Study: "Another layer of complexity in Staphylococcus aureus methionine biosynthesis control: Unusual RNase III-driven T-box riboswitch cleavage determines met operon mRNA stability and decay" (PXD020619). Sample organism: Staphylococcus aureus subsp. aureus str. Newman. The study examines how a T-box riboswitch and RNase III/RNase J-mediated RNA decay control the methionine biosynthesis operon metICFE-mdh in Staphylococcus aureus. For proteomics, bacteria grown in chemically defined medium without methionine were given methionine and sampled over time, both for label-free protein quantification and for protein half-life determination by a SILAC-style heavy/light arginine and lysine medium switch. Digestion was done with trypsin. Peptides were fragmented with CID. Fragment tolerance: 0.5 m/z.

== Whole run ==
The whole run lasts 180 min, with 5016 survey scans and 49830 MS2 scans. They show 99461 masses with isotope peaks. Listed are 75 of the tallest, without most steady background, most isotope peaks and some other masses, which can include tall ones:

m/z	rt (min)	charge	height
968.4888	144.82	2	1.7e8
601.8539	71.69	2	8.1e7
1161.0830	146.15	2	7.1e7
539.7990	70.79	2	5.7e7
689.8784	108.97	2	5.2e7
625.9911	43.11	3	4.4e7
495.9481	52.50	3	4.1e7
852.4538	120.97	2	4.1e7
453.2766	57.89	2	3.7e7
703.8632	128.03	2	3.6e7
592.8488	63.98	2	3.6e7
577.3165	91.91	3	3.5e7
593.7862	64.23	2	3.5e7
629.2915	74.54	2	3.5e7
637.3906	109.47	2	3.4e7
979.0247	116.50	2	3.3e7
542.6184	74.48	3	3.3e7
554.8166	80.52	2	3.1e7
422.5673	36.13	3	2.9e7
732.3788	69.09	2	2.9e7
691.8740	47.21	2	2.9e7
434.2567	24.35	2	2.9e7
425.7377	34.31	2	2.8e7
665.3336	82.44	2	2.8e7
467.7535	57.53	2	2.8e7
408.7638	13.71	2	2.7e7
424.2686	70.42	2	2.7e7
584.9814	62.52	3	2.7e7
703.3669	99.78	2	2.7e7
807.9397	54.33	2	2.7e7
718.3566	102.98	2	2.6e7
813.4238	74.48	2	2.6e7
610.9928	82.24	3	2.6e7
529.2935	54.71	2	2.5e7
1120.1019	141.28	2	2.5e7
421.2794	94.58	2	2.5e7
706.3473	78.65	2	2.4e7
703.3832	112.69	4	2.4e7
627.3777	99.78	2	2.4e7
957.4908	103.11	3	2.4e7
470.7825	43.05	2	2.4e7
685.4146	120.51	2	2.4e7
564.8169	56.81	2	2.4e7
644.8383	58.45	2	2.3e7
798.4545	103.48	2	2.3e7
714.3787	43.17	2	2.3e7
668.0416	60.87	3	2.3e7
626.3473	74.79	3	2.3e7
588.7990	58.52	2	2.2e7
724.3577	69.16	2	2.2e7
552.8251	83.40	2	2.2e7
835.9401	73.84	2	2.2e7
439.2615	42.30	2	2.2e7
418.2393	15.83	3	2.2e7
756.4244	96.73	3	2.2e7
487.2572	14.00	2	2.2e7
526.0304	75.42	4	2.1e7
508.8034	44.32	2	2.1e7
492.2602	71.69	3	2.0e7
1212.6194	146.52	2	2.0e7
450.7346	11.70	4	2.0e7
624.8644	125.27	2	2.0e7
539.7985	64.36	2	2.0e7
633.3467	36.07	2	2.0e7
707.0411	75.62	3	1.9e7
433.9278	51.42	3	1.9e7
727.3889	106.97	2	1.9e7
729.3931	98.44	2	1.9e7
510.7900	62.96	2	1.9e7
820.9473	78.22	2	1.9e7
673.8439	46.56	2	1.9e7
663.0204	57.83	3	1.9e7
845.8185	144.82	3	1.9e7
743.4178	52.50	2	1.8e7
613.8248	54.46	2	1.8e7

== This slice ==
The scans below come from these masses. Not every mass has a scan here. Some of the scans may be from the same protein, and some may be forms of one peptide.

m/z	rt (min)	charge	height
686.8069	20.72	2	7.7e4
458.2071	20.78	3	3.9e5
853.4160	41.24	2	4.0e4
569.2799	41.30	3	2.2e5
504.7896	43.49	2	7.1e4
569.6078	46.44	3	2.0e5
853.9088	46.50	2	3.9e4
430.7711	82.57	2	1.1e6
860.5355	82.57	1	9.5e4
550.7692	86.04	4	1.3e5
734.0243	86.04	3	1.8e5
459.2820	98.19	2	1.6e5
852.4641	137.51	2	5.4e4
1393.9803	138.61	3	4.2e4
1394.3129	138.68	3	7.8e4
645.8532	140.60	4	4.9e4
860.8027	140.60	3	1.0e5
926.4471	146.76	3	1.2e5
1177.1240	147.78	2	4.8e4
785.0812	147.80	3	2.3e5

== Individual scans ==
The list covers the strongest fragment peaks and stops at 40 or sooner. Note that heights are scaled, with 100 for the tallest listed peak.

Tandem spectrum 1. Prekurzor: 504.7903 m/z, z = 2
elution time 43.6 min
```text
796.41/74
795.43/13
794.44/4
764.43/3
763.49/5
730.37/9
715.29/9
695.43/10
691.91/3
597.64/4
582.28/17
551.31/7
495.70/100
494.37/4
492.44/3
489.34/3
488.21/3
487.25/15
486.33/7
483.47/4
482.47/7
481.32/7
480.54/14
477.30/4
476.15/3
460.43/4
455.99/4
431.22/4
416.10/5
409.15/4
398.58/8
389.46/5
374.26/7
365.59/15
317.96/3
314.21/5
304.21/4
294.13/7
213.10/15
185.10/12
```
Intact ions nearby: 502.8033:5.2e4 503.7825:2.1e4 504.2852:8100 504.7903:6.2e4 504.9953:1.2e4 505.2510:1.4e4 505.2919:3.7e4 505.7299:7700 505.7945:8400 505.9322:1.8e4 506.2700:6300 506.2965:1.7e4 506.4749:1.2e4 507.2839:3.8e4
First choice: LVTITYNGK, 0.99
Protein: Probable cytosol aminopeptidase (ampA, A0A0H3K700)
Marked peaks:
y5: 582.28
y6: 695.43
y7: 796.41
y7++: 398.58
b2: 213.10
b3: 314.21
a2: 185.10
precursor-H2O++: 495.70

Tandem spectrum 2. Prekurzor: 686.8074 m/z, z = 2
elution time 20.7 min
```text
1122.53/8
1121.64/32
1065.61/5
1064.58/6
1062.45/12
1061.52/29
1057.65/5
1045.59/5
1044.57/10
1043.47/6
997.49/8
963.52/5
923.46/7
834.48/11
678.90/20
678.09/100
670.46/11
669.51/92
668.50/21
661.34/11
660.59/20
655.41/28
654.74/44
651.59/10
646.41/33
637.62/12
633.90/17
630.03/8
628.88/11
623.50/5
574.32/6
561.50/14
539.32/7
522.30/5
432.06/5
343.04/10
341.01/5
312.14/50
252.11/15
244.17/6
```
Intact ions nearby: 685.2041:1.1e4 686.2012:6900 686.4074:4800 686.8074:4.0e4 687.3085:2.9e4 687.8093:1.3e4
First choice: NHGTEFLM(+15.99)DHR, 0.99
Protein: Asparagine--tRNA ligase (asnS, A6QH05)
Marked peaks:
y2: 312.14
y4: 574.32
y6: 834.48
y7: 963.52
y8: 1064.58
y9: 1121.64
y9++: 561.50
b2: 252.11
b5: 539.32
b9: 1061.52
b5-NH3: 522.30
b6-H2O: 668.50
b9-H2O: 1043.47
b9-NH3: 1044.57
precursor-H2O++: 678.09
b9-NH3 13C: 1045.59
b9 13C: 1062.45
y8 13C: 1065.61
y9 13C: 1122.53

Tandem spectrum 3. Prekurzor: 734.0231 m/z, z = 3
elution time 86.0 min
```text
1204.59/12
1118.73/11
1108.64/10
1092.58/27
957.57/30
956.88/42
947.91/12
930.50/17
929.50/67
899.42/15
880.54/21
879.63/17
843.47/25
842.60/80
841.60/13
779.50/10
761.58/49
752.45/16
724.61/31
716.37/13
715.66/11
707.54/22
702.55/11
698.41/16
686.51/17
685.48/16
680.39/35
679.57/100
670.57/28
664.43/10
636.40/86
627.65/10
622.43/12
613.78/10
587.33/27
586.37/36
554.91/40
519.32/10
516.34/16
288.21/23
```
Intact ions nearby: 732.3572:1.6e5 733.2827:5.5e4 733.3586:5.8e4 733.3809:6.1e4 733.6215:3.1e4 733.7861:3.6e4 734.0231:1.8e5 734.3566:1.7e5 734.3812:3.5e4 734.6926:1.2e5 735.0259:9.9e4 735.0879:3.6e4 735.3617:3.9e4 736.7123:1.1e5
First choice: VKEHGLDEEAYSYYLDLR, 0.99
Protein: Asparagine--tRNA ligase (asnS, A6QH05)
Marked peaks:
y2: 288.21
y4: 516.34
y6: 842.60
y7: 929.50
y8: 1092.58
b6: 664.43
b7: 779.50
b9++: 519.32
b10: 1108.64
b10++: 554.91
b11++: 636.40
b13++: 761.58
b15++: 899.42
b16++: 956.88
y11-H2O++: 702.55
b13-H2O++: 752.45
b16-H2O++: 947.91
y5 or b12++: 679.57
y6 13C: 843.47
y7 13C: 930.50

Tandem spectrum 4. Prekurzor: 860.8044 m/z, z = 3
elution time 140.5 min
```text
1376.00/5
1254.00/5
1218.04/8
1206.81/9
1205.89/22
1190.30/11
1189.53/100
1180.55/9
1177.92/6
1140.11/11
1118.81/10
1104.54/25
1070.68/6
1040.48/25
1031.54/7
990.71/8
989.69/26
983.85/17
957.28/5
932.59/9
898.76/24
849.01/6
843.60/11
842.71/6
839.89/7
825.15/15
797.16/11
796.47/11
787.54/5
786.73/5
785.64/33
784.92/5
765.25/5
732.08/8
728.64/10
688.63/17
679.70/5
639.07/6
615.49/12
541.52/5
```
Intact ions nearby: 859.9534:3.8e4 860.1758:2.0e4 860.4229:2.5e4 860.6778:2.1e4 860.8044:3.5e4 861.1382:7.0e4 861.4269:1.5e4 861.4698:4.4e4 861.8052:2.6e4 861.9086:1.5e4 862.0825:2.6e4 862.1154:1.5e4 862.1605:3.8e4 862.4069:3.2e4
First choice: VKVDVKDYDTLVSEGFGLLQAVGK, 0.99
Protein: Probable cytosol aminopeptidase (ampA, A0A0H3K700)
Marked peaks:
y6: 615.49
y7: 728.64
y8: 785.64
y9: 932.59
y10: 989.69
y11: 1118.81
y12: 1205.89
b5: 541.52
b11++: 639.07
b12: 1376.00
b12++: 688.63
b13++: 732.08
b14++: 796.47
b15++: 825.15
b16++: 898.76
b18++: 983.85
b19++: 1040.48
b20++: 1104.54
b22++: 1189.53
b23++: 1218.04
b12-H2O++: 679.70
b22-H2O++: 1180.55
y8 13C: 786.73
y10 13C: 990.71
y12 13C: 1206.81

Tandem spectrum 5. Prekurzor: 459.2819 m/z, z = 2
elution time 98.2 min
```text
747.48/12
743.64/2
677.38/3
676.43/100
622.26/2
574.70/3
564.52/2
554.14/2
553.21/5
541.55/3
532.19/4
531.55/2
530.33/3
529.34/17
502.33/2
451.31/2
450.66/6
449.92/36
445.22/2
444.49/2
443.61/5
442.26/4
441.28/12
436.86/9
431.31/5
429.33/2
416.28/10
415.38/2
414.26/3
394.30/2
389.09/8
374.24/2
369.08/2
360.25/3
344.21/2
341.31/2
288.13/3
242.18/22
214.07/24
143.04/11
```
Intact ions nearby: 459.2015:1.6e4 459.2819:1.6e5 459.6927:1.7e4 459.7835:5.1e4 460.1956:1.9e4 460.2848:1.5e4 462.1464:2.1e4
First choice: (+57.02)-IAFLQLR, 0.85
Protein: Asparagine--tRNA ligase (asnS, A6QH05)
Marked peaks:
y2: 288.13
y3: 416.28
y4: 529.34
y5: 676.43
y6: 747.48
b2: 242.18
b3: 389.09
b4: 502.33
a1: 143.04
a2: 214.07
precursor-H2O++: 449.92
y4 13C: 530.33
y5 13C: 677.38

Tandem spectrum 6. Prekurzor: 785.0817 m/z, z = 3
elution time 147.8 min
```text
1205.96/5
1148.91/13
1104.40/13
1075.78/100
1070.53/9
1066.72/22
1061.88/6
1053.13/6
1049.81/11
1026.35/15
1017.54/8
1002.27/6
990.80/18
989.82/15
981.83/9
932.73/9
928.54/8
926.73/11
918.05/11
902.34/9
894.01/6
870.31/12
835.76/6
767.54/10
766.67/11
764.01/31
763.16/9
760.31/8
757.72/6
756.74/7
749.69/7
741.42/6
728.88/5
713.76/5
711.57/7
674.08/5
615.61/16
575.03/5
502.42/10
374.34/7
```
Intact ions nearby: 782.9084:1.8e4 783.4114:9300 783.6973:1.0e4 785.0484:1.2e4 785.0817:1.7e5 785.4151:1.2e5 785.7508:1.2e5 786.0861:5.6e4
Relative to scan 4, the neutral mass is about 227.17 Da lighter. The peaks in common include that scan's y6, y7, y9, y10 and y12. Shifted by that mass, divided by the ion's charge: that scan's b12 to 1148.91 (b10 here), b12++ to 575.03 (b10++ here), b18++ to 870.31 (b16++ here), b19++ to 926.73 (b17++ here), b20++ to 990.80 (b18++ here).
First choice: VDVKDYDTLVSEGFGLLQAVGK, 0.99
Protein: Probable cytosol aminopeptidase (ampA, A0A0H3K700)
Marked peaks:
y4: 374.34
y5: 502.42
y6: 615.61
y7: 728.88
y9: 932.73
y10: 989.82
y12: 1205.96
y15++: 760.31
y20++: 1070.53
b7: 835.76
b9: 1049.81
b10: 1148.91
b10++: 575.03
b16++: 870.31
b17++: 926.73
b18++: 990.80
b19++: 1026.35
b20++: 1075.78
b21++: 1104.40
b12-H2O++: 674.08
b18-H2O++: 981.83
b20-H2O++: 1066.72

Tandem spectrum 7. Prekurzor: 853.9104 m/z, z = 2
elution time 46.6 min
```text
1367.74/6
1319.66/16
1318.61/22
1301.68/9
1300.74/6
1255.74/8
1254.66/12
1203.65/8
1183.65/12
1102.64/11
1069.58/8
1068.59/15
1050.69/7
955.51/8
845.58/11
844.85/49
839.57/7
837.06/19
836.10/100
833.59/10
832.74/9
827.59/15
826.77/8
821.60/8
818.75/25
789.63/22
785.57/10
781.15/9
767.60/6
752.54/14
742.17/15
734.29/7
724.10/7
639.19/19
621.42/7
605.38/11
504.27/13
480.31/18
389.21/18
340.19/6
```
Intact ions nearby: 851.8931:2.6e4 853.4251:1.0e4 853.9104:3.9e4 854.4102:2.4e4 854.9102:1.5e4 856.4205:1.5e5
First choice: HSDIADLVNHTN(+0.98)GQGK, 0.99
Protein: Probable cytosol aminopeptidase (ampA, A0A0H3K700)
Marked peaks:
y4: 389.21
y5: 504.27
y6: 605.38
y9: 955.51
y10: 1068.59
y11: 1183.65
y12: 1254.66
y13: 1367.74
y14++: 742.17
y15++: 785.57
b3: 340.19
b6: 639.19
b10: 1102.64
b11: 1203.65
b12: 1318.61
y10-H2O: 1050.69
b6-H2O: 621.42
b7-H2O: 734.29
b12-H2O: 1300.74
b12-NH3: 1301.68
b7 or b14++: 752.54
precursor-H2O++: 844.85
y10 13C: 1069.58
y12 13C: 1255.74
b12 13C: 1319.66

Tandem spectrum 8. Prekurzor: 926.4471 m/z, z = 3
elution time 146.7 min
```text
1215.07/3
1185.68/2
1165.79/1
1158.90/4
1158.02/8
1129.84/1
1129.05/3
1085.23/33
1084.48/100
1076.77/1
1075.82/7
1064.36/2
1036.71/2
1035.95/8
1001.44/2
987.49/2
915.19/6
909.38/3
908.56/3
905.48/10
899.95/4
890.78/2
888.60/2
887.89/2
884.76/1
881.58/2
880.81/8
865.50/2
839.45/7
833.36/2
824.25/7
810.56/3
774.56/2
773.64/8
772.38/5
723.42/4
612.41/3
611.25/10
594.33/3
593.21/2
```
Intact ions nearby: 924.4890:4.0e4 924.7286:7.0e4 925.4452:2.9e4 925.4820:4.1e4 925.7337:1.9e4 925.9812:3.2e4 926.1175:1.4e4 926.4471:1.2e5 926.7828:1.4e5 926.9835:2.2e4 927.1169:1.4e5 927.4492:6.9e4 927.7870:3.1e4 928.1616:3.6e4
First choice: DFSNM(+15.99)PPNVLTPQTFAEDIVNHFK, 0.90
Protein: Probable cytosol aminopeptidase (ampA, A0A0H3K700)
Marked peaks:
y13++: 773.64
y14++: 824.25
y15++: 880.81
y19++: 1084.48
y20++: 1158.02
b5: 611.25
b5-H2O: 593.21
b5 13C: 612.41

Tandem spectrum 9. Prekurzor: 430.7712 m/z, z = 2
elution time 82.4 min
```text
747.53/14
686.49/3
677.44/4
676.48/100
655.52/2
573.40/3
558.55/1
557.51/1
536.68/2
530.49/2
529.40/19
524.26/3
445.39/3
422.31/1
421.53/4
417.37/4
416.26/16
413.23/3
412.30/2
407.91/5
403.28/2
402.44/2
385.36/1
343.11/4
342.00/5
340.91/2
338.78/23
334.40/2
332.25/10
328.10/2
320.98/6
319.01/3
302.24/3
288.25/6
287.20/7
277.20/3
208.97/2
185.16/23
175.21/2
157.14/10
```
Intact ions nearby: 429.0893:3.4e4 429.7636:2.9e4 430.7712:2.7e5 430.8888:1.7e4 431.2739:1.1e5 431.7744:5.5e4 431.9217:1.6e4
Compared with scan 5, this peptide measures about 57.02 Da lighter. Recurring here: that scan's y2, y3, y4, y5 and y6. Moved by the same mass: that scan's b2 to 185.16, b3 to 332.25, b4 to 445.39.
First choice: IAFLQLR, 0.99
Protein: Asparagine--tRNA ligase (asnS, A6QH05)
Marked peaks:
y1: 175.21
y2: 288.25
y3: 416.26
y4: 529.40
y5: 676.48
y5++: 338.78
y6: 747.53
b2: 185.16
b3: 332.25
b4: 445.39
b5: 573.40
b6: 686.49
a2 or y1-H2O: 157.14
y4 13C: 530.49
y5 13C: 677.44

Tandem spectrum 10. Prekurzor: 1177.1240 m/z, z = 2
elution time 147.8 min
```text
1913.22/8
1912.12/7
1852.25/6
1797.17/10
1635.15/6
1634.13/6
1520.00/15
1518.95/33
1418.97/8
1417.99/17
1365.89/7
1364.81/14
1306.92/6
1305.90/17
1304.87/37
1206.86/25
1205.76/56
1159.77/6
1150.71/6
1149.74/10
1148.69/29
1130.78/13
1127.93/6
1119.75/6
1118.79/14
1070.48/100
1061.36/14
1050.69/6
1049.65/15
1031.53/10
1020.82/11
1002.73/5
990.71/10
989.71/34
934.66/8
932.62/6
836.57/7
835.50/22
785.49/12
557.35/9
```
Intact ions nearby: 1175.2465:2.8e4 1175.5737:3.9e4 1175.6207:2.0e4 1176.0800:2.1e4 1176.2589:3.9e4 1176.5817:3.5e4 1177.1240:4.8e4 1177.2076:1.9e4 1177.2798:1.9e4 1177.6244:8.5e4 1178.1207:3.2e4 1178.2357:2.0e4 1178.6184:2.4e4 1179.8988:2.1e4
The same neutral mass as scan 6, at another charge and at about the same time. Recurring here: that scan's b7, b9, b10, y9, y10, y12 and y20++.
First choice: VDVKDYDTLVSEGFGLLQAVGK, 0.99
Protein: Probable cytosol aminopeptidase (ampA, A0A0H3K700)
Marked peaks:
y8: 785.49
y9: 932.62
y10: 989.71
y11: 1118.79
y12: 1205.76
y13: 1304.87
y14: 1417.99
y15: 1518.95
y16: 1634.13
y17: 1797.17
y18: 1912.12
y19++: 1020.82
y20++: 1070.48
y21++: 1127.93
b5: 557.35
b7: 835.50
b9: 1049.65
b10: 1148.69
b12: 1364.81
b17: 1852.25
y20-H2O++: 1061.36
b9-H2O: 1031.53
b10-H2O: 1130.78
b7 13C: 836.57
y10 13C: 990.71
b9 13C: 1050.69
y11 13C: 1119.75
b10 13C: 1149.74
y12 13C: 1206.86
y13 13C: 1305.90
b12 13C: 1365.89
y14 13C: 1418.97
y15 13C: 1520.00
y16 13C: 1635.15
y18 13C: 1913.22

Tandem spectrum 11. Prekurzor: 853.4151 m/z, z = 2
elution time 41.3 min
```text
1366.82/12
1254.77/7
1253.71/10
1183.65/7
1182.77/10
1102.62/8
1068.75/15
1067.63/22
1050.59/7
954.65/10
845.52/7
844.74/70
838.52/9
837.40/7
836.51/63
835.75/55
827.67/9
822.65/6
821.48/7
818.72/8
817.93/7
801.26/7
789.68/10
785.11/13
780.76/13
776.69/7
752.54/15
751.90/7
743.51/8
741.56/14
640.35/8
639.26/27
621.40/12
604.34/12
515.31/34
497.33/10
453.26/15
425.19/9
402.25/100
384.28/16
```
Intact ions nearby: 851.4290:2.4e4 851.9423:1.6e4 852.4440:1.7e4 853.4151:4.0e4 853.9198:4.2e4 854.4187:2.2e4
Compared with scan 7, this peptide measures about 0.99 Da lighter. The peaks in common include that scan's b6, b10 and y15++.
First choice: HSDIADLVNHTNGQGK, 0.99
Protein: Probable cytosol aminopeptidase (ampA, A0A0H3K700)
Marked peaks:
y6: 604.34
y9: 954.65
y10: 1067.63
y11: 1182.77
y12: 1253.71
y13: 1366.82
y15++: 785.11
b4: 453.26
b6: 639.26
b7: 752.54
b10: 1102.62
b14++: 751.90
b15++: 780.76
y8-NH3: 838.52
y10-NH3: 1050.59
b6-H2O: 621.40
a4: 425.19
y7 or y14++: 741.56
precursor-H2O++: 844.74
b6 13C: 640.35
y10 13C: 1068.75
y11 13C: 1183.65
y12 13C: 1254.77

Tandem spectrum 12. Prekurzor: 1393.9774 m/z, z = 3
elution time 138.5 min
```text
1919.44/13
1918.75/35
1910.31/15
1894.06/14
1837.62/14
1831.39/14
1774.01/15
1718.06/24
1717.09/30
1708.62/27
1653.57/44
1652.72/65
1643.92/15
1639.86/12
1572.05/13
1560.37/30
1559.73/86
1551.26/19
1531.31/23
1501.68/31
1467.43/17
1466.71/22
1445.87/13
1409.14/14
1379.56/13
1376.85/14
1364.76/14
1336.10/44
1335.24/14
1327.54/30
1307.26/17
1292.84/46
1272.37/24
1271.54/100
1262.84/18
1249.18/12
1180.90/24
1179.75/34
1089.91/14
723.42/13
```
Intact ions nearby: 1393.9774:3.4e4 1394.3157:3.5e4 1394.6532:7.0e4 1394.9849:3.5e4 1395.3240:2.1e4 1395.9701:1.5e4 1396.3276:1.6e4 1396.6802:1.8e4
First choice: AEGFDDIEWGEDFGAPHETAIANHYDLPVFITNYPTK, 0.90
Protein: Asparagine--tRNA ligase (asnS, A6QH05)
Marked peaks:
y6: 723.42
y10: 1179.75
y11: 1292.84
y19++: 1089.91
y22++: 1271.54
y24++: 1335.24
y25++: 1409.14
y26++: 1466.71
y28++: 1559.73
y29++: 1652.72
y30++: 1717.09
y35+++: 1327.54
b15: 1639.86
b34++: 1918.75
a16 or y30-NH3++: 1708.62
y10 13C: 1180.90

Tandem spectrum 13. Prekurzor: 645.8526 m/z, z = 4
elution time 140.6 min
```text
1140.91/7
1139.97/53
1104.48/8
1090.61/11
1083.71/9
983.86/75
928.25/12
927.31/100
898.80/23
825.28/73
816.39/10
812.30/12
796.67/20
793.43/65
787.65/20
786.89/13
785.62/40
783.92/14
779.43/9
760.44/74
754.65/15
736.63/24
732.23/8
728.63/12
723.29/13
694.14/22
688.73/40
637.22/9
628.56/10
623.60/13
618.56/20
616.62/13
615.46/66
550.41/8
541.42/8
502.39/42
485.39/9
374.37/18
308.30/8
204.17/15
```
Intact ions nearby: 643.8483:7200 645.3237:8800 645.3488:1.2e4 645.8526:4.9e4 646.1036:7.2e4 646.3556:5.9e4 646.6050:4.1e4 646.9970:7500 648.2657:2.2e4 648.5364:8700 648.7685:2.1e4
The same neutral mass as scan 4, in a different charge state and at about the same time. Recurring here: scan 4's b14++, b15++, b16++, b18++, b20++, y6, y7 and y8.
First choice: VKVDVKDYDTLVSEGFGLLQAVGK, 0.99
Protein: Probable cytosol aminopeptidase (ampA, A0A0H3K700)
Marked peaks:
y2: 204.17
y4: 374.37
y5: 502.39
y6: 615.46
y6++: 308.30
y7: 728.63
y8: 785.62
b5: 541.42
b12++: 688.73
b13++: 732.23
b14++: 796.67
b15++: 825.28
b15+++: 550.41
b16++: 898.80
b17++: 927.31
b17+++: 618.56
b18++: 983.86
b19+++: 694.14
b20++: 1104.48
b20+++: 736.63
b21++: 1139.97
b22+++: 793.43
b23+++: 812.30
y5-NH3: 485.39
b14-H2O++: 787.65
y6 13C: 616.62

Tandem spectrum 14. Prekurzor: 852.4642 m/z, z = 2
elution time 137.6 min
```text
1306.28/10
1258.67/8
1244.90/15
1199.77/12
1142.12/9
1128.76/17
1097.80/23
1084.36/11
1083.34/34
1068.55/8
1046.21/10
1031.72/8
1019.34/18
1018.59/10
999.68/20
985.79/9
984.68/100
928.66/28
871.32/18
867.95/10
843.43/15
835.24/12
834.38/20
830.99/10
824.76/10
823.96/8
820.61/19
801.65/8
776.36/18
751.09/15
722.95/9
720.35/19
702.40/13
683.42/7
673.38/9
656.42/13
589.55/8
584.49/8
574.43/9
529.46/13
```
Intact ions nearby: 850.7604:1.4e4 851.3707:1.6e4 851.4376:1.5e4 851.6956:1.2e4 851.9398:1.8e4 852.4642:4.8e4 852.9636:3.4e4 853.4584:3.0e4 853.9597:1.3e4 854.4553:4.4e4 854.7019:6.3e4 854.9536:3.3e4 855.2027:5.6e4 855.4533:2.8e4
First choice: GPTGFM(+15.99)IPTIVQWLK, 0.99
Protein: Probable cytosol aminopeptidase (ampA, A0A0H3K700)
Marked peaks:
y4: 574.43
y5: 673.38
y8: 984.68
y9: 1097.80
y10: 1244.90
y14++: 823.96
b7: 720.35
b10: 1031.72
b12: 1258.67
y5-NH3: 656.42
b7-H2O: 702.40
precursor-H2O++: 843.43
y8 13C: 985.79

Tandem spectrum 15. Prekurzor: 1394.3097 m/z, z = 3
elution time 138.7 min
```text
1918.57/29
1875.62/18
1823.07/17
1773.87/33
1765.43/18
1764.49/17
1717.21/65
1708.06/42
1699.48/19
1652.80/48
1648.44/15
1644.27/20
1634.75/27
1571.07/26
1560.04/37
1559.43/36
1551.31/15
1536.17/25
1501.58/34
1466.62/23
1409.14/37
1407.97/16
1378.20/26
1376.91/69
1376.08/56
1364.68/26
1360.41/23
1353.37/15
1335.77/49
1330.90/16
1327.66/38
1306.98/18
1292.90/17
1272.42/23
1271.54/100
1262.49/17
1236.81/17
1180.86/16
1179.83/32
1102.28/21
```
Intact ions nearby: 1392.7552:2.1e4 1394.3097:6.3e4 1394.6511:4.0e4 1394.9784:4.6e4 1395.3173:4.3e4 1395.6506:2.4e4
Against scan 12, this peptide measures about 1.00 Da heavier. The peaks in common include that scan's y10, y11, y22++, y25++, y28++, y29++ and y30++.
First choice: AEGFDDIEWGEDFGAPHETAIAN(+0.98)HYDLPVFITNYPTK, 0.80
Protein: Asparagine--tRNA ligase (asnS, A6QH05), if the peptide is right
Marked peaks:
y10: 1179.83
y11: 1292.90
y12: 1407.97
y13: 1571.07
y14: 1708.06
y15: 1823.07
y22++: 1271.54
y24++: 1335.77
y25++: 1409.14
y28++: 1560.04
y29++: 1652.80
y30++: 1717.21
y31++: 1773.87
b12: 1364.68
b27++: 1501.58
y10 13C: 1180.86

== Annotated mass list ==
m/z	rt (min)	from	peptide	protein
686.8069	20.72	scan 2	NHGTEFLM(+15.99)DHR	asnS
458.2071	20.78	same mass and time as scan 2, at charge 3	NHGTEFLM(+15.99)DHR	asnS
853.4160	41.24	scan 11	HSDIADLVNHTNGQGK	ampA
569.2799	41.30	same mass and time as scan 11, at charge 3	HSDIADLVNHTNGQGK	ampA
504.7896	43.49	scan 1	LVTITYNGK	ampA
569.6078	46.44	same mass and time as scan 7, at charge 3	HSDIADLVNHTN(+0.98)GQGK	ampA
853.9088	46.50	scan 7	HSDIADLVNHTN(+0.98)GQGK	ampA
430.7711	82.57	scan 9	IAFLQLR	asnS
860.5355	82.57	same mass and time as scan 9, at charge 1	IAFLQLR	asnS
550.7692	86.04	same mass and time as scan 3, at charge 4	VKEHGLDEEAYSYYLDLR	asnS
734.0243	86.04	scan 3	VKEHGLDEEAYSYYLDLR	asnS
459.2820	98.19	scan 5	(+57.02)-IAFLQLR	asnS
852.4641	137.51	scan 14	GPTGFM(+15.99)IPTIVQWLK	ampA
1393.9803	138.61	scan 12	AEGFDDIEWGEDFGAPHETAIANHYDLPVFITNYPTK	asnS
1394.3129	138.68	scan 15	AEGFDDIEWGEDFGAPHETAIAN(+0.98)HYDLPVFITNYPTK (uncertain)	asnS, if the peptide is right
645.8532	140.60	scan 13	VKVDVKDYDTLVSEGFGLLQAVGK	ampA
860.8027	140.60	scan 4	VKVDVKDYDTLVSEGFGLLQAVGK	ampA
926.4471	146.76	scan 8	DFSNM(+15.99)PPNVLTPQTFAEDIVNHFK	ampA
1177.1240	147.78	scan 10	VDVKDYDTLVSEGFGLLQAVGK	ampA
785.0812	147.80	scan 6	VDVKDYDTLVSEGFGLLQAVGK	ampA

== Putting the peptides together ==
- Scans 1, 4, 6, 7, 8, 10, 11, 13 and 14: 6 peptides of Probable cytosol aminopeptidase (ampA, A0A0H3K700). These scans cover residues 181-204, 208-231, 239-247, 422-437 and 475-489 of its 491 residues.
- Scans 2, 3, 5, 9 and 12: 4 peptides of Asparagine--tRNA ligase (asnS, A6QH05). These scans cover residues 31-37, 107-117, 288-324 and 371-388 of its 430 residues. Scan 15 may belong here too.